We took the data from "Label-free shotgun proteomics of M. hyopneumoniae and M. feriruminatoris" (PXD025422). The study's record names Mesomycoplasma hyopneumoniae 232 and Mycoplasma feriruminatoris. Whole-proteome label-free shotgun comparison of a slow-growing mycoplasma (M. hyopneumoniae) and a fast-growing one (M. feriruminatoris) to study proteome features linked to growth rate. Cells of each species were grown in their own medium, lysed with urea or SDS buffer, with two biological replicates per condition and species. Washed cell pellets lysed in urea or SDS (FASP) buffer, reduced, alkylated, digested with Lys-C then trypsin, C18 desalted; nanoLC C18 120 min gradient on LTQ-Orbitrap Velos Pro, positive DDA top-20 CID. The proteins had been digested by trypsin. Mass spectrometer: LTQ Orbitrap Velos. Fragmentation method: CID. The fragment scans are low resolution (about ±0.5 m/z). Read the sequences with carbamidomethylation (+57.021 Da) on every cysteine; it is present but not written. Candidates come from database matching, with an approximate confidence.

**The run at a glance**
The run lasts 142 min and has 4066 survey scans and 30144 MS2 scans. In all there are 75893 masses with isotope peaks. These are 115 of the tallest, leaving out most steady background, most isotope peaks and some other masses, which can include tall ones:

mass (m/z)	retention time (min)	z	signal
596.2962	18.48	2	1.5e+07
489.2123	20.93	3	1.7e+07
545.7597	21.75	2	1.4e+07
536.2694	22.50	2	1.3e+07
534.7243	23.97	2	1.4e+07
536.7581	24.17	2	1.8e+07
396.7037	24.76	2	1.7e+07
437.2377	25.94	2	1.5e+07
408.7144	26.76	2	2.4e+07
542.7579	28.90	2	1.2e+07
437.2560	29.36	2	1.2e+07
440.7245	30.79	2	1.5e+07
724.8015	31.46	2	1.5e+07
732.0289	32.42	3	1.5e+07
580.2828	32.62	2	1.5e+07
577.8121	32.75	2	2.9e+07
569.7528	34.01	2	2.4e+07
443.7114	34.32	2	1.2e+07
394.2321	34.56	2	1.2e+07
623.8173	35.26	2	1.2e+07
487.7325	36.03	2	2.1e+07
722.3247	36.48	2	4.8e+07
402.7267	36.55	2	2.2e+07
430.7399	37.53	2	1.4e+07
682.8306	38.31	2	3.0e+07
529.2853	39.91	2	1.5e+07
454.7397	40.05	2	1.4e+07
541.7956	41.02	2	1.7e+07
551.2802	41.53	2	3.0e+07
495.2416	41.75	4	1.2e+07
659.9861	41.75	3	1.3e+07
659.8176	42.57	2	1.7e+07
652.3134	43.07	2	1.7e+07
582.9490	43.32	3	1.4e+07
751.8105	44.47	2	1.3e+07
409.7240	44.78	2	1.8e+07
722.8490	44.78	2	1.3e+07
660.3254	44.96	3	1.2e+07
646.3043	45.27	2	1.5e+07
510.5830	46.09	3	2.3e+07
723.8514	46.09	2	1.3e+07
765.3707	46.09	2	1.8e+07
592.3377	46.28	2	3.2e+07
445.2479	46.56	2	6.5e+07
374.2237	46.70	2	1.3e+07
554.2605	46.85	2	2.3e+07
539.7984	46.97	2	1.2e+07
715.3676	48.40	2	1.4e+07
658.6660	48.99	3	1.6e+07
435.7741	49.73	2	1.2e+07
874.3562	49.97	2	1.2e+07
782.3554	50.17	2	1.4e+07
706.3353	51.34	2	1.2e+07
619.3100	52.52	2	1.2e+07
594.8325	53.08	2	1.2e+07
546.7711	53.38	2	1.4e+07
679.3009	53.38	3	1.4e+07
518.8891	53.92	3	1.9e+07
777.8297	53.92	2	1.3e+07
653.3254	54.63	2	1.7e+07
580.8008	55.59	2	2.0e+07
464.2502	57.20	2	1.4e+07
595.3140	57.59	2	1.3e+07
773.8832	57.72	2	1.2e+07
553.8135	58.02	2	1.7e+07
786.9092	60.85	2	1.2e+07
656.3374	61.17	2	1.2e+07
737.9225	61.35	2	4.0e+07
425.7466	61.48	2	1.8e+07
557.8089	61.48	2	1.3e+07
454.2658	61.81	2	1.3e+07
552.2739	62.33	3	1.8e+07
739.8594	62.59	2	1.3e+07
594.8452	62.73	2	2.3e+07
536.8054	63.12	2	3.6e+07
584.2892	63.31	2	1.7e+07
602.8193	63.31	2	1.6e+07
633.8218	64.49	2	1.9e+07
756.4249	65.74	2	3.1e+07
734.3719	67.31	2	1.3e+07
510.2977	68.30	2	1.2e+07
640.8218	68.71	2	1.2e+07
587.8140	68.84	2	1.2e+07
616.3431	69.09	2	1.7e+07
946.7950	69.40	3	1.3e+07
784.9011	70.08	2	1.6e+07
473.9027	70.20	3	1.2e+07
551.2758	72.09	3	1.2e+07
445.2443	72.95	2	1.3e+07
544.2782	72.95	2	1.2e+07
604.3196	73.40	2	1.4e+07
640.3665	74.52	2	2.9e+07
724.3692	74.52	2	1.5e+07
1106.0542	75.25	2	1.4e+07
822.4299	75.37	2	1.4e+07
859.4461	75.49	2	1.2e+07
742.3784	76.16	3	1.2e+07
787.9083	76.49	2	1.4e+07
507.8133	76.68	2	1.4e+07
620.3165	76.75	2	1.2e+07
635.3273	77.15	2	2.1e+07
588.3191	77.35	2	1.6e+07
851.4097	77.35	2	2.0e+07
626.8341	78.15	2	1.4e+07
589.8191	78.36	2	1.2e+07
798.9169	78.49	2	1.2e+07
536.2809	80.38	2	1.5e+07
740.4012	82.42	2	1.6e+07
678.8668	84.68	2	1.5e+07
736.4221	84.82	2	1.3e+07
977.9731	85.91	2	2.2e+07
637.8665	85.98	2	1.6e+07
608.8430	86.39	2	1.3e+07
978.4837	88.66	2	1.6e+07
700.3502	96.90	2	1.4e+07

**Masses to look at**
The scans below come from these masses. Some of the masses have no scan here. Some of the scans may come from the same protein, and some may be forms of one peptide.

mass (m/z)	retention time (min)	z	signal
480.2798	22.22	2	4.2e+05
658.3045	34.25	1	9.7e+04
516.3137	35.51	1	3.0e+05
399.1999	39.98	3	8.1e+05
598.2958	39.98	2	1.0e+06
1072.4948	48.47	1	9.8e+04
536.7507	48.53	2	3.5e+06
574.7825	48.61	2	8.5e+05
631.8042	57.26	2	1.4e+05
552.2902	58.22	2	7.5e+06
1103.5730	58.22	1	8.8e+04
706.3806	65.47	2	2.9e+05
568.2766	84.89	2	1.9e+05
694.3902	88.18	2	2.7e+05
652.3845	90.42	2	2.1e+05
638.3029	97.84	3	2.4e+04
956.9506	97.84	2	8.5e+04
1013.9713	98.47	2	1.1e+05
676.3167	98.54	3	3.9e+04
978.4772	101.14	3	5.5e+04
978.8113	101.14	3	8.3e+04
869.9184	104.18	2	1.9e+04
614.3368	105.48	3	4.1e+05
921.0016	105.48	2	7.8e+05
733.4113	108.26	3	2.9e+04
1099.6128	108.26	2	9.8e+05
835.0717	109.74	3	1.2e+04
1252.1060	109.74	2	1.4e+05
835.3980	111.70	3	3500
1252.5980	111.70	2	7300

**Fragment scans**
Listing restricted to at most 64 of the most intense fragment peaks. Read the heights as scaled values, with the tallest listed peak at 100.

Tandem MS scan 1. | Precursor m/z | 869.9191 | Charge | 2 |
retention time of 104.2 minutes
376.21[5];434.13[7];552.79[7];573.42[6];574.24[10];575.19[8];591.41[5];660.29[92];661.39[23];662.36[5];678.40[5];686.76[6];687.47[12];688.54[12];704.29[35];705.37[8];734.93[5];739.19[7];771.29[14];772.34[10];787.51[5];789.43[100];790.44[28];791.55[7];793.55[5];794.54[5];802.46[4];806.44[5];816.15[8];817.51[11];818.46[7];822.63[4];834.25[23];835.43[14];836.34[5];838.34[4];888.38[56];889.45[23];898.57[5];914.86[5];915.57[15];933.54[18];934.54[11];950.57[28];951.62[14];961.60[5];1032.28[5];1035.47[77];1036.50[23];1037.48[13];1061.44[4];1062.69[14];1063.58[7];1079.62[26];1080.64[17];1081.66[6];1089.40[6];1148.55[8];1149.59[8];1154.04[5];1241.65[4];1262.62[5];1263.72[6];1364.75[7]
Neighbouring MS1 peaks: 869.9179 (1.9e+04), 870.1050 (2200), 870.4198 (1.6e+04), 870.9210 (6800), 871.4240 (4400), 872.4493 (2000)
Peak labels: y4 (434.13); y6 +PE (660.29); y7 +E (789.43); y8 +V (888.38); y9 +F (1035.47); y10 +L (1148.55); y11 +N (1262.62); b3 +DFI (376.21); b5 +TN (591.41); b6 +L (704.29); b8 +FV (950.57); b9 +E (1079.62); y7-18 (771.29); b5-18 (573.42); b5-17 (574.24); b6-17 (687.47); b8-17 (933.54); b9-18 (1061.44); y6 M+1 (661.39); b6 M+1 (705.37); y7 M+1 (790.44); y8 M+1 (889.45); b8-17 M+1 (934.54); b8 M+1 (951.62); y9 M+1 (1036.50); b9 M+1 (1080.64); y10 M+1 (1149.59)
Proposed sequence: DFITNLFVEPEGSDR
P(correct): 99%
Runners-up: none
From: Uncharacterized protein (mhp493, Q600G2, Mesomycoplasma hyopneumoniae)

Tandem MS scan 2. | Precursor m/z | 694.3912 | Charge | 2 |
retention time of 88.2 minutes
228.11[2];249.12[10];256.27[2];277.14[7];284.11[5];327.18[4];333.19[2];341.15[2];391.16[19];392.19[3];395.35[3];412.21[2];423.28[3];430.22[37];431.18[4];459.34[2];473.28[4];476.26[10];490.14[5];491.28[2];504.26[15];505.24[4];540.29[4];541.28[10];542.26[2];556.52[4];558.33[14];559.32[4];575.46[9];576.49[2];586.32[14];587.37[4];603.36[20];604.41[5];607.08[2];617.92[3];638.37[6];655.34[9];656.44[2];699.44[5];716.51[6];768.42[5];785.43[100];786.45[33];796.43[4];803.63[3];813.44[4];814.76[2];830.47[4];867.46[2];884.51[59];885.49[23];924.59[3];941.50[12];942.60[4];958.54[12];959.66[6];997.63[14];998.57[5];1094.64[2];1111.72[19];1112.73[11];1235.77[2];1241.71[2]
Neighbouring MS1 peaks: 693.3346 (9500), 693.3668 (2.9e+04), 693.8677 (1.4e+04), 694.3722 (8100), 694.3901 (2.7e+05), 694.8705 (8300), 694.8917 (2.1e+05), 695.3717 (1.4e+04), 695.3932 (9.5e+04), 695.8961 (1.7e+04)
Peak labels: y2 +WK (333.19); y3 +P (430.22); y4 +Q (558.33); y6 +LN (785.43); y7 +V (884.51); y8 +L (997.63); y9 +N (1111.72); y9^2+ (556.52); b2 +YL (277.14); b3 +N (391.16); b4 +L (504.26); b5 +V (603.36); b6 +L (716.51); b7 +N (830.47); b8 +Q (958.54); b10 +PW (1241.71); y3-18 (412.21); y4-18 (540.29); y4-17 (541.28); y5-17 (655.34); y6-17 (768.42); y7-17 (867.46); y9-17 (1094.64); b5-17 (586.32); b6-17 (699.44); b7-17 (813.44); b8-17 (941.50); a2 (249.12); a4 (476.26); b3 M+1 (392.19); y3 M+1 (431.18); b4 M+1 (505.24); y4-17 M+1 (542.26); y4 M+1 (559.32); b5-17 M+1 (587.37); b5 M+1 (604.41); y5-17 M+1 (656.44); y6 M+1 (786.45); y7 M+1 (885.49); b8-17 M+1 (942.60); b8 M+1 (959.66); y8 M+1 (998.57); y9 M+1 (1112.73)
Proposed sequence: YLNLVLNQPWK
P(correct): 99%
Runners-up: none
From: Uncharacterized protein (mhp493, Q600G2, Mesomycoplasma hyopneumoniae)

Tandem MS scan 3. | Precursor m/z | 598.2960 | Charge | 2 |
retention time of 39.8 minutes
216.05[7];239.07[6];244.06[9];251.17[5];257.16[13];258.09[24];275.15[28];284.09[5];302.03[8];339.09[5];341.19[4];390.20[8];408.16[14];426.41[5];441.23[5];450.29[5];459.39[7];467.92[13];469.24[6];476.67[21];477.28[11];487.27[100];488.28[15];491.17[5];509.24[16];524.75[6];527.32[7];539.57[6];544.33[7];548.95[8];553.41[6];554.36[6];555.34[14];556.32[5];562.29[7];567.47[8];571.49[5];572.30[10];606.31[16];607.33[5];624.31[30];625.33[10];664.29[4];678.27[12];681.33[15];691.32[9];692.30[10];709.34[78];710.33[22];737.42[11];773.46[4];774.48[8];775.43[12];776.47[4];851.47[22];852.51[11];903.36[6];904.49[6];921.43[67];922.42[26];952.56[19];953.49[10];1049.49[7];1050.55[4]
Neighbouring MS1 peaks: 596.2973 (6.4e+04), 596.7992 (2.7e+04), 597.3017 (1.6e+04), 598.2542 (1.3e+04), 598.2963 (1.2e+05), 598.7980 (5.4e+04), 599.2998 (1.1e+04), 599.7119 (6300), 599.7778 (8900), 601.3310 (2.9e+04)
Peak labels: y2 +QK (275.15); y3 +D (390.20); y4 +P (487.27); y5 +H (624.31); y6 +I (737.42); y7 +N (851.47); y7^2+ (426.41); y8 +T (952.56); y8^2+ (476.67); b2 +GW (244.06); b5 +TNI (572.30); b6 +H (709.34); b8 +PD (921.43); b9 +Q (1049.49); y2-18 (257.16); y2-17 (258.09); y4-18 (469.24); y5-18 (606.31); y8-18^2+ (467.92); b4-18 (441.23); b5-18 (554.36); b5-17 (555.34); b6-18 (691.32); b6-17 (692.30); b8-18 (903.36); b8-17 (904.49); a2 (216.05); a5 (544.33); a6 (681.33); y4 M+1 (488.28); b5-17 M+1 (556.32); y5 M+1 (625.33); b6 M+1 (710.33); y7 M+1 (852.51); b8 M+1 (922.42); y8 M+1 (953.49); b9 M+1 (1050.55)
Proposed sequence: GWTNIHPDQK
P(correct): 99%
Runners-up: none
From: Uncharacterized protein (mhp493, Q600G2, Mesomycoplasma hyopneumoniae)

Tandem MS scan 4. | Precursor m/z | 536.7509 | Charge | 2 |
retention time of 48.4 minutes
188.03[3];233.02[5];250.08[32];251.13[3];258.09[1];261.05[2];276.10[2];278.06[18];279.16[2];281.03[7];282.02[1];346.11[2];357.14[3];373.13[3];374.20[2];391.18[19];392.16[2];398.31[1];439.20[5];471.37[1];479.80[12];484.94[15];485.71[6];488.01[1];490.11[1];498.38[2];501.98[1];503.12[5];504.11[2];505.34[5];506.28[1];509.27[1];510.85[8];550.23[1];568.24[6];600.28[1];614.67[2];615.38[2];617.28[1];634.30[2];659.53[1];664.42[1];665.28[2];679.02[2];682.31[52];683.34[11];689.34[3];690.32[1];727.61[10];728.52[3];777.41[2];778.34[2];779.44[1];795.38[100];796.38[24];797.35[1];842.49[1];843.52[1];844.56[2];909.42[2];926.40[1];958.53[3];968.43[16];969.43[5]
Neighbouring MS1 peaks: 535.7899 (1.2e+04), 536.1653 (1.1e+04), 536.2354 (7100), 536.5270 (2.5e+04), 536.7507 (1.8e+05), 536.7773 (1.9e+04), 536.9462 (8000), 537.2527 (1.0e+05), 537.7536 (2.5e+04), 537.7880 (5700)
Peak labels: y3 +YEK (439.20); y4 +E (568.24); y5 +N (682.31); y6 +L (795.38); y7 +Y (958.53); y7^2+ (479.80); b2 +NY (278.06); b3 +L (391.18); b4 +N (505.34); b5 +E (634.30); y5-17 (665.28); b2-17 (261.05); b3-18 (373.13); b7-17 (909.42); a2 (250.08); b3 M+1 (392.16); b4 M+1 (506.28); y5 M+1 (683.34); y6 M+1 (796.38)
Proposed sequence: NYLNEYEK
P(correct): 99%
Runners-up: none
From: Uncharacterized protein (mhp493, Q600G2, Mesomycoplasma hyopneumoniae)

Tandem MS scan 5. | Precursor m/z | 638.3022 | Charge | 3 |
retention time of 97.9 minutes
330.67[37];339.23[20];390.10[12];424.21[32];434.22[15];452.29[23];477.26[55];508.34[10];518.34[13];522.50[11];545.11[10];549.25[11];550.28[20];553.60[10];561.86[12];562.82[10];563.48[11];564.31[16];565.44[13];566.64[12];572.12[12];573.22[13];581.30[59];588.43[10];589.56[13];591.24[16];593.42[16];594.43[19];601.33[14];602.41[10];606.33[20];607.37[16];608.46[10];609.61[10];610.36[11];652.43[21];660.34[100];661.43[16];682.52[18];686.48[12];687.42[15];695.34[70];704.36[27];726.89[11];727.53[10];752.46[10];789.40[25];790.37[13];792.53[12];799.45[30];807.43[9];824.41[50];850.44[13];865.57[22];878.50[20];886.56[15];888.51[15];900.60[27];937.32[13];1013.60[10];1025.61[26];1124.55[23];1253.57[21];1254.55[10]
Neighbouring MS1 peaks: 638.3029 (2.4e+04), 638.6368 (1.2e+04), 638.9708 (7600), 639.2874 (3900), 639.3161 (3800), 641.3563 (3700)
Relative to scan 1, this peptide measures about 174.06 Da heavier. The peaks in common include scan 1's y4, y6, y7 and y8. Shifted by that mass: scan 1's b3 to 550.28 (b5 here), b6 to 878.50 (b8 here), b8 to 1124.55 (b10 here), b9 to 1253.57 (b11 here).
Peak labels: y4 (434.22); y6 +PE (660.34); y6^2+ (330.67); y7 +E (789.40); y8 +V (888.51); y9^2+ +F (518.34); y12^2+ +TNL (682.52); b5 (550.28); b8 +TNL (878.50); b9 +F (1025.61); b10 +V (1124.55); b11 +E (1253.57); y6 M+1 (661.43); y7 M+1 (790.37); b11 M+1 (1254.55)
Proposed sequence: SSDFITNLFVEPEGSDR
P(correct): 90%
Runners-up: none
From: Uncharacterized protein (mhp493, Q600G2, Mesomycoplasma hyopneumoniae)

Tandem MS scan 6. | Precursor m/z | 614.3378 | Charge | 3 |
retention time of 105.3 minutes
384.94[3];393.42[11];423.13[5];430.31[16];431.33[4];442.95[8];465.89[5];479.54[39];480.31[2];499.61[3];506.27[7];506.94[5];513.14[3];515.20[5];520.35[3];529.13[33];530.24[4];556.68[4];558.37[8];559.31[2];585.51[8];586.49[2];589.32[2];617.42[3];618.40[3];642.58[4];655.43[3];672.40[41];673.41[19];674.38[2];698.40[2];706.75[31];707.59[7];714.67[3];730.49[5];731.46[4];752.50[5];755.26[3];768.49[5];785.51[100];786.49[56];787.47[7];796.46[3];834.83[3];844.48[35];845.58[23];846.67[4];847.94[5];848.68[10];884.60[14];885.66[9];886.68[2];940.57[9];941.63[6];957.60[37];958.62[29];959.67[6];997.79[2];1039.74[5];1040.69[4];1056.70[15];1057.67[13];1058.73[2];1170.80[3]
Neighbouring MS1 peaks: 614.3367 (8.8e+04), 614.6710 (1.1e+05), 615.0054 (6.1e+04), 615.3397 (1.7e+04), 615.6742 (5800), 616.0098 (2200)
Against scan 2, the neutral mass is about 453.22 Da heavier. The peaks in common include scan 2's y3, y4, y6, y7 and y8. Moved by the same mass: that scan's b2 to 730.49 (b6 here), b3 to 844.48 (b7 here), b4 to 957.60 (b8 here), b5 to 1056.70 (b9 here).
Peak labels: y3 +PWK (430.31); y4 +Q (558.37); y5 +N (672.40); y6 +L (785.51); y6^2+ (393.42); y7 +V (884.60); y7^2+ (442.95); y8 +L (997.79); b5 (617.42); b6 +L (730.49); b7 +N (844.48); b8 +L (957.60); b8^2+ (479.54); b9 +V (1056.70); b9^2+ (529.13); b10^2+ +L (585.51); b12^2+ +NQ (706.75); y5-17 (655.43); y6-17 (768.49); b8-17 (940.57); y3 M+1 (431.33); y4 M+1 (559.31); y5 M+1 (673.41); y6 M+1 (786.49); b7 M+1 (845.58); y7 M+1 (885.66); b8-17 M+1 (941.63); b8 M+1 (958.62)
Proposed sequence: LPENYLNLVLNQPWK
P(correct): 99%
Runners-up: none
From: Uncharacterized protein (mhp493, Q600G2, Mesomycoplasma hyopneumoniae)

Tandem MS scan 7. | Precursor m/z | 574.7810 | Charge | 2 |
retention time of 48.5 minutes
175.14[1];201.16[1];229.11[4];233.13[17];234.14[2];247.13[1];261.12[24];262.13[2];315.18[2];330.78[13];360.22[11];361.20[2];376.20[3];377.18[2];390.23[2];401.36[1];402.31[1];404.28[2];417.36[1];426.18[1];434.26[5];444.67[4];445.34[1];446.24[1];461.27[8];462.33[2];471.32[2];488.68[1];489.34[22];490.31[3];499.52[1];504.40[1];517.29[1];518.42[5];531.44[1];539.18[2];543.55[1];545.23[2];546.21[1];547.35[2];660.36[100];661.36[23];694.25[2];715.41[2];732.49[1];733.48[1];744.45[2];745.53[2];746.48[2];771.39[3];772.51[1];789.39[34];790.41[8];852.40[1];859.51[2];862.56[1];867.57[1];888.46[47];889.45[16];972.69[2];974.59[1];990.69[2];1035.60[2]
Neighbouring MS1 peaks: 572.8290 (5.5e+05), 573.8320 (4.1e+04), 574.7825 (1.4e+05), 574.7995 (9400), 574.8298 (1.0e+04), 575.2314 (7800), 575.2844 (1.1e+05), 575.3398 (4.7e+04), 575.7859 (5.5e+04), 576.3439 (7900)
Against scan 1, this peptide measures about 590.28 Da lighter. Recurring here: that scan's y4, y6, y7 and y8. Shifted by that mass: that scan's b9 to 489.34 (b4 here).
Peak labels: y4 (434.26); y6 +PE (660.36); y6^2+ (330.78); y7 +E (789.39); y8 +V (888.46); y8^2+ (444.67); y9^2+ +F (518.42); b2 +LF (261.12); b4 +VE (489.34); y7-18 (771.39); a2 (233.13); a4 (461.27); b3 or y3-17 (360.22); b4 M+1 (490.31); y6 M+1 (661.36); y7 M+1 (790.41); y8 M+1 (889.45)
Proposed sequence: LFVEPEGSDR
P(correct): 99%
Runners-up: none
From: Uncharacterized protein (mhp493, Q600G2, Mesomycoplasma hyopneumoniae)

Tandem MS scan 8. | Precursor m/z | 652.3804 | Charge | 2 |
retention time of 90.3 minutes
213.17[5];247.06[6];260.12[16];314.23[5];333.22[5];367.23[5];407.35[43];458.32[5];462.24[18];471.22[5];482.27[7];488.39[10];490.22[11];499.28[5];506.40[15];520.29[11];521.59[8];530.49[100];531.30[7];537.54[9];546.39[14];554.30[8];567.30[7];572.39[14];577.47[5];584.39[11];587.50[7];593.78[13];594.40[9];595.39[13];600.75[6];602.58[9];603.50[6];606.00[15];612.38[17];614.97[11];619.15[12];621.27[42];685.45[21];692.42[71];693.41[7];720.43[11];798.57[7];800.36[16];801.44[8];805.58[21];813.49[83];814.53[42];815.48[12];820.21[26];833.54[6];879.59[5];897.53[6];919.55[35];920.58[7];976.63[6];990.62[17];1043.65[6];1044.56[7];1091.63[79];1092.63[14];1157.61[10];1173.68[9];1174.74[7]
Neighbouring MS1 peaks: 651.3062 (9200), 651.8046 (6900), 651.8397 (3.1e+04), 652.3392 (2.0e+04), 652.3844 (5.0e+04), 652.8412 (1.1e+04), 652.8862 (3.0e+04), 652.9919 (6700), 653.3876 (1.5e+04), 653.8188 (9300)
Peak labels: y2 +IK (260.12); y3 +F (407.35); y4 +V (506.40); y5 +D (621.27); y6 +A (692.42); y7 +I (805.58); y8 +N (919.55); y9 +A (990.62); y10 +T (1091.63); y10^2+ (546.39); b2 +VI (213.17); b3 +T (314.23); b5 +AN (499.28); b6 +I (612.38); b8 +AD (798.57); b9 +V (897.53); b10 +F (1044.56); b11 +I (1157.61); y4-18 (488.39); b4-18 (367.23); b5-17 (482.27); b6-18 (594.40); b6-17 (595.39); b9-18 (879.59); a5 (471.22); a6 (584.39); y6 M+1 (693.41); y8 M+1 (920.58); y10 M+1 (1092.63)
Proposed sequence: VITANIADVFIK
P(correct): 90%
Runners-up: none
From: Uncharacterized protein (mhp493, Q600G2, Mesomycoplasma hyopneumoniae)

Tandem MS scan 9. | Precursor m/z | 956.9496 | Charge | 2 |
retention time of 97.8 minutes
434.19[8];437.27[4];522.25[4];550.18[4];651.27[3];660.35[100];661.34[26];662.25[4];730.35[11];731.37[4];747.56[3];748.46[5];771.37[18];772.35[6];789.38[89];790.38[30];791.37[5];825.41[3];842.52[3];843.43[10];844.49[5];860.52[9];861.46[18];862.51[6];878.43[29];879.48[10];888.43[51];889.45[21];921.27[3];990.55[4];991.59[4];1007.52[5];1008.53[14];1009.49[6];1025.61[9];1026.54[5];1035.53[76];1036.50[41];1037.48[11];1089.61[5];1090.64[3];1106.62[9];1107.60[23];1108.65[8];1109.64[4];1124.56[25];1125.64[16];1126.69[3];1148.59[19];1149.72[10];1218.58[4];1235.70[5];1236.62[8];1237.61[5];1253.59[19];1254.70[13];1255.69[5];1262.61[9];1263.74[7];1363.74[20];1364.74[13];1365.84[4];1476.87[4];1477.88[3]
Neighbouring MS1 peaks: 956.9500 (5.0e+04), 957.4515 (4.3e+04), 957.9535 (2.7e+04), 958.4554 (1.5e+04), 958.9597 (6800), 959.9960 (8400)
Same neutral mass as scan 5, in a different charge state and at about the same time. The peaks in common include that scan's b8, b9, b10, b11, y4, y6, y7 and y8.
Peak labels: y4 (434.19); y6 +PE (660.35); y7 +E (789.38); y8 +V (888.43); y9 +F (1035.53); y10 +L (1148.59); y11 +N (1262.61); y12 +T (1363.74); y13 +I (1476.87); b4 (437.27); b5 +I (550.18); b6 +T (651.27); b8 +NL (878.43); b9 +F (1025.61); b10 +V (1124.56); b11 +E (1253.59); y7-18 (771.37); b7-17 (748.46); b8-18 (860.52); b8-17 (861.46); b9-18 (1007.52); b9-17 (1008.53); b10-18 (1106.62); b10-17 (1107.60); b11-18 (1235.70); b11-17 (1236.62); a5 (522.25); y6 M+1 (661.34); y7 M+1 (790.38); b8-17 M+1 (862.51); b8 M+1 (879.48); y8 M+1 (889.45); b9-17 M+1 (1009.49); b9 M+1 (1026.54); y9 M+1 (1036.50); b10-17 M+1 (1108.65); b10 M+1 (1125.64); y10 M+1 (1149.72); b11-17 M+1 (1237.61); b11 M+1 (1254.70); y11 M+1 (1263.74); y12 M+1 (1364.74); y13 M+1 (1477.88)
Proposed sequence: SSDFITNLFVEPEGSDR
P(correct): 99%
Runners-up: none
From: Uncharacterized protein (mhp493, Q600G2, Mesomycoplasma hyopneumoniae)

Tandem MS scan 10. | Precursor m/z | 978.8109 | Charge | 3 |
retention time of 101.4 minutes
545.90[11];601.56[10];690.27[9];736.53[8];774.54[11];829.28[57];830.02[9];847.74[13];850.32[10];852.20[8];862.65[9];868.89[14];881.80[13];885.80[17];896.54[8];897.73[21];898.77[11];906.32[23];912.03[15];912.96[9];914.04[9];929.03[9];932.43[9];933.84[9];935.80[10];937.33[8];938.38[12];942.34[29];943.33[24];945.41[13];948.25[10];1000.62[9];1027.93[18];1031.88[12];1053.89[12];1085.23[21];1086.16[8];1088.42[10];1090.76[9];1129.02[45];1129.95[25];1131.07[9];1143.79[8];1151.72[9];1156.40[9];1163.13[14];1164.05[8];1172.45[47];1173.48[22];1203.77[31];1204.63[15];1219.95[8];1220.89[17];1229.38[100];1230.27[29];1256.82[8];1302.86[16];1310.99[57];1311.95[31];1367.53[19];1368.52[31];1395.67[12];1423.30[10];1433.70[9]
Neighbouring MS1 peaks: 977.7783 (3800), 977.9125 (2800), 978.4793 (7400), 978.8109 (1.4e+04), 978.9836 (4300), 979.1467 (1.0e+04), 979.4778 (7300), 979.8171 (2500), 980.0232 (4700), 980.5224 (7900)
Peak labels: y11^2+ (545.90); y16^2+ (847.74); y19^2+ +FIT (1027.93); y21^2+ +SD (1129.02); y22^2+ +S (1172.45); y23^2+ +N (1229.38); y24^2+ +Y (1310.99); y25^2+ +L (1367.53)
Proposed sequence: VTLYNSSDFITN(deam)LFVEPEGSDRGSGTK
P(correct): 65%
Runners-up: VTLYNSSDFITNLFVEPEGSDRGSGTK via the M+1 peak [15%]; VTLYN(deam)SSDFITNLFVEPEGSDRGSGTK [5%]; another sequence or form [15%]
Deamidation and a 13C precursor both add about 1 Da.
From: Uncharacterized protein (mhp493, Q600G2, Mesomycoplasma hyopneumoniae)

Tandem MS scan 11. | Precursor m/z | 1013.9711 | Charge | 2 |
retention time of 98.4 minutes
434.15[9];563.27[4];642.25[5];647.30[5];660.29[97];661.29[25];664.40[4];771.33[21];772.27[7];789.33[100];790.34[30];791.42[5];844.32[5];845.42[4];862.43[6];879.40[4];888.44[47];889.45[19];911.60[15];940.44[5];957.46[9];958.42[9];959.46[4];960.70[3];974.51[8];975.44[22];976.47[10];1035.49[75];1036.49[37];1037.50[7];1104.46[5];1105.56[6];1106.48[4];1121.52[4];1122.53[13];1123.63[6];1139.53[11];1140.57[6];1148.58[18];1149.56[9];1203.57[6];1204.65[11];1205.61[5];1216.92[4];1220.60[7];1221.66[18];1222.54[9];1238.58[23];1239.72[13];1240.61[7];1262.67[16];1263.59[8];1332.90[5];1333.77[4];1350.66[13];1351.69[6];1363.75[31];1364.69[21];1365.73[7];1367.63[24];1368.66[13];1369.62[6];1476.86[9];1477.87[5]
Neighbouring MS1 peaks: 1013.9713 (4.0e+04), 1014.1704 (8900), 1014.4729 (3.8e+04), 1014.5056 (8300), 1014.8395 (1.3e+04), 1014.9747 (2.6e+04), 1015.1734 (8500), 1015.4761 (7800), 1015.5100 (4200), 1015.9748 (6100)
Against scan 5, this peptide measures about 114.04 Da heavier. Recurring here: that scan's y4, y6, y7 and y8. Shifted by that mass: scan 5's b5 to 664.40 (b6 here), b9 to 1139.53 (b10 here), b10 to 1238.58 (b11 here), b11 to 1367.63 (b12 here).
Peak labels: y4 (434.15); y5 +E (563.27); y6 +P (660.29); y7 +E (789.33); y8 +V (888.44); y9 +F (1035.49); y10 +L (1148.58); y11 +N (1262.67); y12 +T (1363.75); y13 +I (1476.86); b6 (664.40); b8 +TN (879.40); b10 +LF (1139.53); b11 +V (1238.58); b12 +E (1367.63); y6-18 (642.25); y7-18 (771.33); b6-17 (647.30); b8-17 (862.43); b9-18 (974.51); b9-17 (975.44); b10-18 (1121.52); b10-17 (1122.53); b11-18 (1220.60); b11-17 (1221.66); b12-17 (1350.66); y6 M+1 (661.29); y7 M+1 (790.34); y8 M+1 (889.45); b9-17 M+1 (976.47); y9 M+1 (1036.49); b10-17 M+1 (1123.63); b10 M+1 (1140.57); y10 M+1 (1149.56); b11-17 M+1 (1222.54); b11 M+1 (1239.72); y11 M+1 (1263.59); b12-17 M+1 (1351.69); y12 M+1 (1364.69); b12 M+1 (1368.66); y13 M+1 (1477.87)
Proposed sequence: NSSDFITNLFVEPEGSDR
P(correct): 99%
Runners-up: none
From: Uncharacterized protein (mhp493, Q600G2, Mesomycoplasma hyopneumoniae)

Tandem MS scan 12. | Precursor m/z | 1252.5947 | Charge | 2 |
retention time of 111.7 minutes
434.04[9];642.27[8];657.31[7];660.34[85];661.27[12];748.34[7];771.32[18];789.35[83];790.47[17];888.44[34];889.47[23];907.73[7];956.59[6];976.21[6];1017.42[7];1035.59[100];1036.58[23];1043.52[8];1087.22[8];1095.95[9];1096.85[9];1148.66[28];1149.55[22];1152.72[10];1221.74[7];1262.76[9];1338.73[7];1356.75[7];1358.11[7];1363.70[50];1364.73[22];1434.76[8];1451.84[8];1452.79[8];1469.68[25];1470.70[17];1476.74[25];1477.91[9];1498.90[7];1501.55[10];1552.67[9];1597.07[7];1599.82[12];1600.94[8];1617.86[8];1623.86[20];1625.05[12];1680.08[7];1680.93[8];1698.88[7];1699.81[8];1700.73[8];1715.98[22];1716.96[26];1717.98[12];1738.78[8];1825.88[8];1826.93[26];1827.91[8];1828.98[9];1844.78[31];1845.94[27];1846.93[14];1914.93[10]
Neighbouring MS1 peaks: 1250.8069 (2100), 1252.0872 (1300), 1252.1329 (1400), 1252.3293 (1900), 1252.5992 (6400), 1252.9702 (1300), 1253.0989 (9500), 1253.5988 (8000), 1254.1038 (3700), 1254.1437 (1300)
Against scan 11, the neutral mass is about 477.25 Da heavier. The peaks in common include that scan's y6, y7, y8, y9, y10, y11, y12 and y13. Moved by the same mass: that scan's b8 to 1356.75 (b12 here), b11 to 1715.98 (b15 here), b12 to 1844.78 (b16 here).
Peak labels: y6 (660.34); y7 +E (789.35); y8 +V (888.44); y9 +F (1035.59); y10 +L (1148.66); y11 +N (1262.76); y12 +T (1363.70); y13 +I (1476.74); y14 +F (1623.86); y15 +D (1738.78); y16 +S (1825.88); y19^2+ +YN(deam)S (1095.95); y20^2+ +L (1152.72); b12 (1356.75); b13 +L (1469.68); b15 +FV (1715.98); b16 +E (1844.78); y6-18 (642.27); y7-18 (771.32); y9-18 (1017.42); y19-18^2+ (1087.22); b7-18 (748.34); b12-18 (1338.73); b13-18 (1451.84); b13-17 (1452.79); b14-17 (1599.82); b15-17 (1698.88); b16-18 (1826.93); y7 M+1 (790.47); y8 M+1 (889.47); y9 M+1 (1036.58); y10 M+1 (1149.55); y12 M+1 (1364.73); b13 M+1 (1470.70); y13 M+1 (1477.91); b14-17 M+1 (1600.94); y14 M+1 (1625.05); b15-17 M+1 (1699.81); b15 M+1 (1716.96); b16 M+1 (1845.94)
Proposed sequence: VTLYN(deam)SSDFITNLFVEPEGSDR
P(correct): 90%
Runners-up: none
From: Uncharacterized protein (mhp493, Q600G2, Mesomycoplasma hyopneumoniae)

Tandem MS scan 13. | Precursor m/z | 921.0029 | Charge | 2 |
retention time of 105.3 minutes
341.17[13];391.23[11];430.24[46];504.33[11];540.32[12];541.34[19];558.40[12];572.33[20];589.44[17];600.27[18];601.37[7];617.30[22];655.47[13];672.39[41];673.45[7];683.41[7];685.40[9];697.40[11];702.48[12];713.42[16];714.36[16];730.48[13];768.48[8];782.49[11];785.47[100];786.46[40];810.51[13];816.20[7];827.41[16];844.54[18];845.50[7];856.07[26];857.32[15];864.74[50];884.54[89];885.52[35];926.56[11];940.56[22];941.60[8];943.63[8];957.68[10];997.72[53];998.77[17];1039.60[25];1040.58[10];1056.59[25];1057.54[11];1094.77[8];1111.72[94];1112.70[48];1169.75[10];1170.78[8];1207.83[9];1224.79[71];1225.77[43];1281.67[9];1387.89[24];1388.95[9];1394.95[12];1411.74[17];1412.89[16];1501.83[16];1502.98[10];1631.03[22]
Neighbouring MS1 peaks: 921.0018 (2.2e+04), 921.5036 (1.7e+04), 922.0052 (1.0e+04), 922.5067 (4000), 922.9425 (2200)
The same neutral mass as scan 6, in a different charge state and at about the same time. Recurring here: that scan's b8, b9, y3, y4, y5, y6, y7 and y8.
Peak labels: y3 +PWK (430.24); y4 +Q (558.40); y5 +N (672.39); y6 +L (785.47); y7 +V (884.54); y8 +L (997.72); y9 +N (1111.72); y10 +L (1224.79); y11 +Y (1387.89); y12 +N (1501.83); y13 +E (1631.03); y13^2+ (816.20); y14^2+ +P (864.74); b5 (617.30); b6 +L (730.48); b7 +N (844.54); b8 +L (957.68); b9 +V (1056.59); b10 +L (1169.75); b12 +NQ (1411.74); y4-18 (540.32); y4-17 (541.34); y6-17 (768.48); b5-17 (600.27); b6-17 (713.42); b7-17 (827.41); b8-17 (940.56); b9-17 (1039.60); a6 (702.48); b5-17 M+1 (601.37); y5 M+1 (673.45); y6 M+1 (786.46); b7 M+1 (845.50); y7 M+1 (885.52); b8-17 M+1 (941.60); y8 M+1 (998.77); b9-17 M+1 (1040.58); b9 M+1 (1057.54); y9 M+1 (1112.70); b10 M+1 (1170.78); y10 M+1 (1225.77); y11 M+1 (1388.95); b12 M+1 (1412.89); y12 M+1 (1502.98)
Proposed sequence: LPENYLNLVLNQPWK
P(correct): 99%
Runners-up: none
From: Uncharacterized protein (mhp493, Q600G2, Mesomycoplasma hyopneumoniae)

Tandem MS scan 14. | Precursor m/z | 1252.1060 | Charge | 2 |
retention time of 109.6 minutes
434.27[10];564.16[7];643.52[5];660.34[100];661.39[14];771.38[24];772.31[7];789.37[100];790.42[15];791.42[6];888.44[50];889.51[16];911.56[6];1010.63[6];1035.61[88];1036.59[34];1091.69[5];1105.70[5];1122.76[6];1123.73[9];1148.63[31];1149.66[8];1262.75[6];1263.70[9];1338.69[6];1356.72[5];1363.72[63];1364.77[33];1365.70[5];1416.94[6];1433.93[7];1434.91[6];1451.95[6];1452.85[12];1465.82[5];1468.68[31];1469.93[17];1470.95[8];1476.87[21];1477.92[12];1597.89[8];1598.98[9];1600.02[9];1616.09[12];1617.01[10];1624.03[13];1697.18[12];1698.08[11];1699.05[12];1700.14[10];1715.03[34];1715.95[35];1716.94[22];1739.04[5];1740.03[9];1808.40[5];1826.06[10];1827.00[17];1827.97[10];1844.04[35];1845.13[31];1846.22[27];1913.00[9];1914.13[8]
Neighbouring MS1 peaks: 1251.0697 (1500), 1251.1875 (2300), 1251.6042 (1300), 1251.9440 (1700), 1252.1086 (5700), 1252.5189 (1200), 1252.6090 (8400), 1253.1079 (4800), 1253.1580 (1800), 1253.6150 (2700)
Compared with scan 12, the neutral mass is about 0.98 Da lighter. Recurring here: that scan's y8, y9, y10, y11, y12, y13, y14 and y15.
Peak labels: y4 (434.27); y6 +PE (660.34); y7 +E (789.37); y8 +V (888.44); y9 +F (1035.61); y10 +L (1148.63); y11 +N (1262.75); y12 +T (1363.72); y13 +I (1476.87); y14 +F (1624.03); y15 +D (1739.04); y17 +SS (1913.00); b13 (1468.68); b14 +F (1616.09); b15 +V (1715.03); b16 +E (1844.04); y6-17 (643.52); y7-18 (771.38); b9-17 (1010.63); b10-18 (1122.76); b10-17 (1123.73); b12-17 (1338.69); b13-17 (1451.95); b14-18 (1597.89); b14-17 (1598.98); b16-17 (1827.00); y16 or b16-18 (1826.06); y7 M+1 (790.42); y8 M+1 (889.51); y9 M+1 (1036.59); y10 M+1 (1149.66); y12 M+1 (1364.77); y13 M+1 (1477.92); b14-17 M+1 (1600.02); b14 M+1 (1617.01); b15 M+1 (1715.95); b16-17 M+1 (1827.97); b16 M+1 (1845.13); y17 M+1 (1914.13)
Proposed sequence: VTLYNSSDFITNLFVEPEGSDR
P(correct): 99%
Runners-up: none
From: Uncharacterized protein (mhp493, Q600G2, Mesomycoplasma hyopneumoniae)

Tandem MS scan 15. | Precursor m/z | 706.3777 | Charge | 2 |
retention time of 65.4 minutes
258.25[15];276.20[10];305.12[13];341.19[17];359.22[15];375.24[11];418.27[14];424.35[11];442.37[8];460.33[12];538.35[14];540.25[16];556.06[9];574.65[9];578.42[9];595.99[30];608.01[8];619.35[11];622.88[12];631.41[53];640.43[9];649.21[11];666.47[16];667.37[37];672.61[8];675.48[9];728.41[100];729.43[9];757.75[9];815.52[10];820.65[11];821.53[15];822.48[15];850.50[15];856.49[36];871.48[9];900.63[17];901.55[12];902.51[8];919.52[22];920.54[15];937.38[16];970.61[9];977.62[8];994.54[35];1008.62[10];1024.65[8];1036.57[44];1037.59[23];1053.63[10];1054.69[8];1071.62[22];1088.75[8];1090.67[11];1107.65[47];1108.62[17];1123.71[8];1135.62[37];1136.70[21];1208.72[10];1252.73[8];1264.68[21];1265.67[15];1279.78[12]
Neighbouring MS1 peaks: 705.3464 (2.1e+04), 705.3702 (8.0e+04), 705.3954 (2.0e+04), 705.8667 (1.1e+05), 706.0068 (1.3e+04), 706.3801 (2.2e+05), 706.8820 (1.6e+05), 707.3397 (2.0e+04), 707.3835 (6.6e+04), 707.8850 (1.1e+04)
Peak labels: y3 +TAN (305.12); y4 +I (418.27); y6 +NV (631.41); y7 +P (728.41); y8 +Q (856.49); y9 +N (970.61); y10 +T (1071.62); b3 +NII (341.19); b4 +T (442.37); b9 (994.54); b10 +I (1107.65); b11 +T (1208.72); b12 +A (1279.78); b4-18 (424.35); b5-18 (538.35); b6-18 (666.47); b6-17 (667.37); b9-17 (977.62); b10-17 (1090.67); y7 M+1 (729.43); b10 M+1 (1108.62)
Proposed sequence: NIITNQPNVITAN
P(correct): 99%
Runners-up: none
From: Uncharacterized protein (mhp493, Q600G2, Mesomycoplasma hyopneumoniae)

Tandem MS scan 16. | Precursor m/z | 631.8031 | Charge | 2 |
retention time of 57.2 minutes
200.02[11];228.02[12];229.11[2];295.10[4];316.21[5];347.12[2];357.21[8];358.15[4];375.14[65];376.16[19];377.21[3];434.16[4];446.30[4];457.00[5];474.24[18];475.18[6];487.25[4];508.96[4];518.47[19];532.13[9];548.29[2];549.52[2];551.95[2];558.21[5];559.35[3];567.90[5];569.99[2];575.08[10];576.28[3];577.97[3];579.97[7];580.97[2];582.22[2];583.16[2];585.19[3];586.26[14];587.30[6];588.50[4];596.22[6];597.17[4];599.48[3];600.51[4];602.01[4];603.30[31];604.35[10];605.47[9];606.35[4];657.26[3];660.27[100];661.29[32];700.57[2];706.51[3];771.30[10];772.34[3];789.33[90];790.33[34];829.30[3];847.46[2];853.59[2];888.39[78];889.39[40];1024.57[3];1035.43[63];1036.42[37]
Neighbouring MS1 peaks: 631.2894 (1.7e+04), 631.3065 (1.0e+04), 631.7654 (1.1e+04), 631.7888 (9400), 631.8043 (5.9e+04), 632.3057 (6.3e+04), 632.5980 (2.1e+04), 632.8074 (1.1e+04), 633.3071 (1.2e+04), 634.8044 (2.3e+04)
Against scan 7, this peptide measures about 114.04 Da heavier. The peaks in common include scan 7's y4, y6, y7, y8 and y9^2+. Moved by the same mass: scan 7's b2 to 375.14 (b3 here), b4 to 603.30 (b5 here).
Peak labels: y4 (434.16); y6 +PE (660.27); y7 +E (789.33); y8 +V (888.39); y9 +F (1035.43); y9^2+ (518.47); y10^2+ +L (575.08); b2 +NL (228.02); b3 +F (375.14); b4 +V (474.24); b5 +E (603.30); b7 +PE (829.30); y7-18 (771.30); b3-18 (357.21); b5-18 (585.19); b5-17 (586.26); a2 (200.02); a3 (347.12); a4 (446.30); b3 M+1 (376.16); b4 M+1 (475.18); b5-17 M+1 (587.30); b5 M+1 (604.35); y6 M+1 (661.29); y7 M+1 (790.33); y8 M+1 (889.39); y9 M+1 (1036.42)
Proposed sequence: NLFVEPEGSDR
P(correct): 99%
Runners-up: none
From: Uncharacterized protein (mhp493, Q600G2, Mesomycoplasma hyopneumoniae)

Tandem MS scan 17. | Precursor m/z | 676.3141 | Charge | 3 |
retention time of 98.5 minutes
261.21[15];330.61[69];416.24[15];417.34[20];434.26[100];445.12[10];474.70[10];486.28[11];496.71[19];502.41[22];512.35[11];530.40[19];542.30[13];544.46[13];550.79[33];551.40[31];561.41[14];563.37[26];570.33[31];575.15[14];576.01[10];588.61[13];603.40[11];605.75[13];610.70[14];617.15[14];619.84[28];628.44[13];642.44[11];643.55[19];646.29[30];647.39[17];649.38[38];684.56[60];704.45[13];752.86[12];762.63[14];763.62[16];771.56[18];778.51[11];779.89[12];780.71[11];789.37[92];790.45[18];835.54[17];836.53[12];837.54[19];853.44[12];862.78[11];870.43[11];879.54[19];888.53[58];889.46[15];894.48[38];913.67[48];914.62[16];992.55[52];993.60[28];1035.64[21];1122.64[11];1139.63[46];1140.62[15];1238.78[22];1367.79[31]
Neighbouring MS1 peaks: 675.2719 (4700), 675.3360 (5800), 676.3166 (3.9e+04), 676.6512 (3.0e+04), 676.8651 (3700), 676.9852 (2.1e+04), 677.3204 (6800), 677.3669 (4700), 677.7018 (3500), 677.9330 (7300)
Same neutral mass as scan 11, in a different charge state and at about the same time. The peaks in common include scan 11's b10, b11, b12, y4, y5, y7, y8 and y9.
Peak labels: y4 (434.26); y5 +E (563.37); y7 +EP (789.37); y8 +V (888.53); y9 +F (1035.64); y10^2+ +L (575.15); y16^2+ (913.67); b5 (551.40); b8 +ITN (879.54); b9 +L (992.55); b9^2+ (496.71); b10 +F (1139.63); b10^2+ (570.33); b11 +V (1238.78); b11^2+ (619.84); b12 +E (1367.79); b12^2+ (684.56); y4-17 (417.34); y6-18 (642.44); b10-17 (1122.64); b10-18^2+ (561.41); a3 (261.21); y7 M+1 (790.45); y8 M+1 (889.46); b9 M+1 (993.60); b10 M+1 (1140.62)
Proposed sequence: NSSDFITNLFVEPEGSDR
P(correct): 99%
Runners-up: none
From: Uncharacterized protein (mhp493, Q600G2, Mesomycoplasma hyopneumoniae)

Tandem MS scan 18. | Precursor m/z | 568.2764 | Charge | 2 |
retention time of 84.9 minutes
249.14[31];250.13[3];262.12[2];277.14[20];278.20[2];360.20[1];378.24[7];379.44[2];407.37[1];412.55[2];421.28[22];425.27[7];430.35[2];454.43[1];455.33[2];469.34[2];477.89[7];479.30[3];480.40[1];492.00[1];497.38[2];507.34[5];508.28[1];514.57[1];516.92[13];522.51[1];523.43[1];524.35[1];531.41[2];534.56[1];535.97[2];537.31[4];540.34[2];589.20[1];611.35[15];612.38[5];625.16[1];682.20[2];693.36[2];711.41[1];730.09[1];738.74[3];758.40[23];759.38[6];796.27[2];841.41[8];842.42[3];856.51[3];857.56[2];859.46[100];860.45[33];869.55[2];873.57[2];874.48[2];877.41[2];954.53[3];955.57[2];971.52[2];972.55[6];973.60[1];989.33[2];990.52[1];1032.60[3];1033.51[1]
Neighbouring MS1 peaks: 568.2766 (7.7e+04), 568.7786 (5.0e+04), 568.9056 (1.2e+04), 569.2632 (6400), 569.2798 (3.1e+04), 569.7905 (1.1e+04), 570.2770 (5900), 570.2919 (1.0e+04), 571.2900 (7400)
Peak labels: y3 +YDK (425.27); y4 +W (611.35); y5 +F (758.40); y6 +T (859.46); y7 +L (972.55); b2 +YL (277.14); b3 +T (378.24); b6 +FWY (874.48); y6-18 (841.41); y6-18^2+ (421.28); y7-18 (954.53); b4-18 (507.34); b5-18 (693.36); b6-18 (856.51); b7-18 (971.52); a2 (249.14); b3 M+1 (379.44); b4-18 M+1 (508.28); y4 M+1 (612.38); y5 M+1 (759.38); y6 M+1 (860.45); y7 M+1 (973.60)
Proposed sequence: YLTFWYDK
P(correct): 99%
Runners-up: none
From: Uncharacterized protein (mhp493, Q600G2, Mesomycoplasma hyopneumoniae)

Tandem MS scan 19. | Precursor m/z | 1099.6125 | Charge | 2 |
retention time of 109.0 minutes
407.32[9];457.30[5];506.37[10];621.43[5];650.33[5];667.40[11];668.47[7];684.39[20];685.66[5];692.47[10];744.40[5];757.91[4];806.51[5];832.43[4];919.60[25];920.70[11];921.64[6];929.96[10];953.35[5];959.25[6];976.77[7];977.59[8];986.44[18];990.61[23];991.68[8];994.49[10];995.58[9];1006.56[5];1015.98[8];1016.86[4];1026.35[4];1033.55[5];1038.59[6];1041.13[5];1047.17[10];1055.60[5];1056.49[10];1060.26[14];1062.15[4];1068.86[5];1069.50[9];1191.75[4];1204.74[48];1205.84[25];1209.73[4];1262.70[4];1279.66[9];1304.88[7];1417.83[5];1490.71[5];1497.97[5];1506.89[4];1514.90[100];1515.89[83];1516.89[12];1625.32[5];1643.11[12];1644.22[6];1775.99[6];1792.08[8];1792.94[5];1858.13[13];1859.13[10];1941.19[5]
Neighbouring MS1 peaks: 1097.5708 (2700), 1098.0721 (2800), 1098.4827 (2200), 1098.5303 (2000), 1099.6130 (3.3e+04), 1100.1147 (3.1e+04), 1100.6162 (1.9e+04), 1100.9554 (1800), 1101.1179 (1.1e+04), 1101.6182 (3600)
Against scan 15, the neutral mass is about 786.47 Da heavier. Recurring here: that scan's b9 and b12. Moved by the same mass: scan 15's y4 to 1204.74 (y11 here), y6 to 1417.83 (y13 here), y7 to 1514.90 (y14 here), y8 to 1643.11 (y15 here), y10 to 1858.13 (y17 here).
Peak labels: y3 +FIK (407.32); y4 +V (506.37); y5 +D (621.43); y6 +A (692.47); y8 +NI (919.60); y9 +A (990.61); y11 +IT (1204.74); y13 +NV (1417.83); y14 +P (1514.90); y14^2+ (757.91); y15 +Q (1643.11); y17 +TN (1858.13); y17^2+ (929.96); y18^2+ +I (986.44); b6 (684.39); b9 +PNV (994.49); b12 +ITA (1279.66); b14 +NI (1506.89); b17 +ADV (1792.08); y14-17 (1497.97); b6-17 (667.40); b9-17 (977.59); b11-17 (1191.75); b12-17 (1262.70); y8 M+1 (920.70); y9 M+1 (991.68); y11 M+1 (1205.84); y14 M+1 (1515.89); y15 M+1 (1644.22); b17 M+1 (1792.94); y17 M+1 (1859.13)
Proposed sequence: NIITNQPNVITANIADVFIK
P(correct): 99%
Runners-up: none
From: Uncharacterized protein (mhp493, Q600G2, Mesomycoplasma hyopneumoniae)

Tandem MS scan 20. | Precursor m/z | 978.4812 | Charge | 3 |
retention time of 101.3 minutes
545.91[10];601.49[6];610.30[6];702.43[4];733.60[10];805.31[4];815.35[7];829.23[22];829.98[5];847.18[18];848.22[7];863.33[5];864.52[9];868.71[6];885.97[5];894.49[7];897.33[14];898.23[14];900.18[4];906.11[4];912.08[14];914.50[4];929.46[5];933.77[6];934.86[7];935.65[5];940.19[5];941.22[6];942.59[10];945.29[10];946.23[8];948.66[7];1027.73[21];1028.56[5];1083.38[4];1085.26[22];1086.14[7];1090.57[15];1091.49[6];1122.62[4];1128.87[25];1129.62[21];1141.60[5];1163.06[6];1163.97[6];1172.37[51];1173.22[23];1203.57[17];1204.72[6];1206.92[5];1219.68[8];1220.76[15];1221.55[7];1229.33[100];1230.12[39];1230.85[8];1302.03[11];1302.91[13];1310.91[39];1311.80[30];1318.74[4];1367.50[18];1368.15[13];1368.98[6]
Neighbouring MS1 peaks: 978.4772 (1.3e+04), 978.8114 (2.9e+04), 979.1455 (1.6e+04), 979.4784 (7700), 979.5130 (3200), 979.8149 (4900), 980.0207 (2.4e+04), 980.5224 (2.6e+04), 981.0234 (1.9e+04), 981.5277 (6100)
Relative to scan 14, this peptide measures about 430.22 Da heavier. Shifted by that mass: scan 14's y4 to 864.52 (y9 here), y6 to 1090.57 (y11 here), y7 to 1219.68 (y12 here), y8 to 1318.74 (y13 here).
Peak labels: y9 (864.52); y11 +PE (1090.57); y11^2+ (545.91); y12 +E (1219.68); y12^2+ (610.30); y13 +V (1318.74); y14^2+ +F (733.60); y16^2+ +NL (847.18); y17^2+ +T (897.33); y19^2+ +FI (1027.73); y20^2+ +D (1085.26); y21^2+ +S (1128.87); y22^2+ +S (1172.37); y23^2+ +N (1229.33); y24^2+ +Y (1310.91); y25^2+ +L (1367.50); y25^3+ (912.08); y7-18 (702.43); b8-17 (863.33); b10-18 (1122.62); y11 M+1 (1091.49)
Proposed sequence: VTLYNSSDFITNLFVEPEGSDRGSGTK
P(correct): 99%
Runners-up: none
From: Uncharacterized protein (mhp493, Q600G2, Mesomycoplasma hyopneumoniae)

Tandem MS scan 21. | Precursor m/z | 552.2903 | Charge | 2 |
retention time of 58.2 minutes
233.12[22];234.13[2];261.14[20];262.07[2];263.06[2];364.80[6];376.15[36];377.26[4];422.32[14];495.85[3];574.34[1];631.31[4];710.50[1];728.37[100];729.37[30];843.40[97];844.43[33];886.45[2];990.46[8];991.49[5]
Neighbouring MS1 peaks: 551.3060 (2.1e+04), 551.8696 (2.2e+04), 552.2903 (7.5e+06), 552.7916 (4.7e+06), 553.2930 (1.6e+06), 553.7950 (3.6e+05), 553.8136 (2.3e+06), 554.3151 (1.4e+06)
Peak labels: y5 (574.34); y6 +G (631.31); y7 +P (728.37); y7^2+ (364.80); y8 +D (843.40); y8^2+ (422.32); y9 +F (990.46); y9^2+ (495.85); b2 +IF (261.14); b3 +D (376.15); b8 (886.45); y7-18 (710.50); a2 (233.12); b3 M+1 (377.26); y7 M+1 (729.37); y8 M+1 (844.43); y9 M+1 (991.49)
Proposed sequence: IFDPGNELAK
P(correct): 99%
Runners-up: none
From: Uncharacterized protein (mhp493, Q600G2, Mesomycoplasma hyopneumoniae)

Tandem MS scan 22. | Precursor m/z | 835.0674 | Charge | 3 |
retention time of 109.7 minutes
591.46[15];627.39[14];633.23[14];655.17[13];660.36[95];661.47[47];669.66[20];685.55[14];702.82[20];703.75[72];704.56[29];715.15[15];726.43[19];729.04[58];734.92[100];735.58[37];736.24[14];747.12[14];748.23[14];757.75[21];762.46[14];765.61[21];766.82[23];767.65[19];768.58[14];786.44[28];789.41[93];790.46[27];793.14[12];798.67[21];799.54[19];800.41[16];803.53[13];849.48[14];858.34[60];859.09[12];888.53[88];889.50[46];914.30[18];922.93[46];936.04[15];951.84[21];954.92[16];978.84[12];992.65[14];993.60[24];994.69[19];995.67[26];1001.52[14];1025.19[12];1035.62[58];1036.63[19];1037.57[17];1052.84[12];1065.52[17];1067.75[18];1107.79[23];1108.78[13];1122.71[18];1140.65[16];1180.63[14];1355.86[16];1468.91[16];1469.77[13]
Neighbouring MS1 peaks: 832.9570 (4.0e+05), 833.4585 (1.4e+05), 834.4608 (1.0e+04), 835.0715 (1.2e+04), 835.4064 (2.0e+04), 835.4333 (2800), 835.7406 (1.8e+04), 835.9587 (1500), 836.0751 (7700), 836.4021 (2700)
Same neutral mass as scan 14, at another charge and at about the same time. The peaks in common include that scan's b13, y6, y7, y8 and y9.
Peak labels: y6 (660.36); y7 +E (789.41); y8 +V (888.53); y9 +F (1035.62); b5 (591.46); b7 +SS (765.61); b10 +DFI (1140.65); b12 +TN (1355.86); b13 +L (1468.91); b13^2+ (734.92); b15^2+ +FV (858.34); b16^2+ +E (922.93); b20^2+ (1107.79); y6 M+1 (661.47); y7 M+1 (790.46); y8 M+1 (889.50); y9 M+1 (1036.63); b13 M+1 (1469.77)
Proposed sequence: VTLYNSSDFITNLFVEPEGSDR
P(correct): 90%
Runners-up: none
From: Uncharacterized protein (mhp493, Q600G2, Mesomycoplasma hyopneumoniae)

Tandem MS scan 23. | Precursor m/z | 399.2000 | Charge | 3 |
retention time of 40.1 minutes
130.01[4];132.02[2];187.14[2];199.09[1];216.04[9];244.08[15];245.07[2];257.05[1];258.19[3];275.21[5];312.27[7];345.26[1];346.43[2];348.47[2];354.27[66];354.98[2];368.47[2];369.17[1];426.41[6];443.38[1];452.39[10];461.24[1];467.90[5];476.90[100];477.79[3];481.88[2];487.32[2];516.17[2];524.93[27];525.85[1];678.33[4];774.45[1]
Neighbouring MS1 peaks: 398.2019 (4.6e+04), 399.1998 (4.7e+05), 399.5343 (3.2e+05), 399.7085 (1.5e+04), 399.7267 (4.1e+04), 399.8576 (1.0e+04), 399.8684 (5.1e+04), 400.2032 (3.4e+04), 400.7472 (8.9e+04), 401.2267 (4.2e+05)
The same neutral mass as scan 3, in a different charge state and at about the same time. The peaks in common include scan 3's b2, y2, y4, y7^2+ and y8^2+.
Peak labels: y2 +QK (275.21); y4 +PD (487.32); y7^2+ +NIH (426.41); y8^2+ +T (476.90); b2 +GW (244.08); b9^2+ (524.93); y1-17 (130.01); y2-17 (258.19); y8-18^2+ (467.90); b8-18^2+ (452.39); b9-18^2+ (516.17); a2 (216.04)
Proposed sequence: GWTNIHPDQK
P(correct): 99%
Runners-up: none
From: Uncharacterized protein (mhp493, Q600G2, Mesomycoplasma hyopneumoniae)

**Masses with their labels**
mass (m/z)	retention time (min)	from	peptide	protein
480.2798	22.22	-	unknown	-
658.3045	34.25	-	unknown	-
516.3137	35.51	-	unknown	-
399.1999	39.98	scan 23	GWTNIHPDQK	mhp493
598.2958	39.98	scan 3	GWTNIHPDQK	mhp493
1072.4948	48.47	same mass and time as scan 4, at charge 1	NYLNEYEK	mhp493
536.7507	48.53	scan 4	NYLNEYEK	mhp493
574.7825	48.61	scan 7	LFVEPEGSDR	mhp493
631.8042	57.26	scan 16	NLFVEPEGSDR	mhp493
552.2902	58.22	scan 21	IFDPGNELAK	mhp493
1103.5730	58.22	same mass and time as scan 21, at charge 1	IFDPGNELAK	mhp493
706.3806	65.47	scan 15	NIITNQPNVITAN	mhp493
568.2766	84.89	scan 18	YLTFWYDK	mhp493
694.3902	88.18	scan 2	YLNLVLNQPWK	mhp493
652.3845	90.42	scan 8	VITANIADVFIK	mhp493
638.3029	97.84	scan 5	SSDFITNLFVEPEGSDR	mhp493
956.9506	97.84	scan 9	SSDFITNLFVEPEGSDR	mhp493
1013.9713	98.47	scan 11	NSSDFITNLFVEPEGSDR	mhp493
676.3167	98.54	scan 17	NSSDFITNLFVEPEGSDR	mhp493
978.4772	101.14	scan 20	VTLYNSSDFITNLFVEPEGSDRGSGTK	mhp493
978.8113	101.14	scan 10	VTLYNSSDFITN(deam)LFVEPEGSDRGSGTK (uncertain)	mhp493
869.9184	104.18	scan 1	DFITNLFVEPEGSDR	mhp493
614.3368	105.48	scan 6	LPENYLNLVLNQPWK	mhp493
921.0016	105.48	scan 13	LPENYLNLVLNQPWK	mhp493
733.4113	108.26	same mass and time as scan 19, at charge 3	NIITNQPNVITANIADVFIK	mhp493
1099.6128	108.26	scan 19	NIITNQPNVITANIADVFIK	mhp493
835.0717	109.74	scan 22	VTLYNSSDFITNLFVEPEGSDR	mhp493
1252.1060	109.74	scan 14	VTLYNSSDFITNLFVEPEGSDR	mhp493
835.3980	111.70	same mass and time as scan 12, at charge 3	VTLYN(deam)SSDFITNLFVEPEGSDR	mhp493
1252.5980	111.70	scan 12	VTLYN(deam)SSDFITNLFVEPEGSDR	mhp493

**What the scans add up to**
- Scans 1, 2, 3, 4, 5, 6, 7, 8, 9, 10, 11, 12, 13, 14, 15, 16, 17, 18, 19, 20, 21, 22 and 23: 16 peptides of Uncharacterized protein (mhp493, Q600G2, Mesomycoplasma hyopneumoniae). These scans cover residues 1496-1505, 1527-1534, 1542-1551, 1560-1601 and 1621-1648 of its 1879 residues.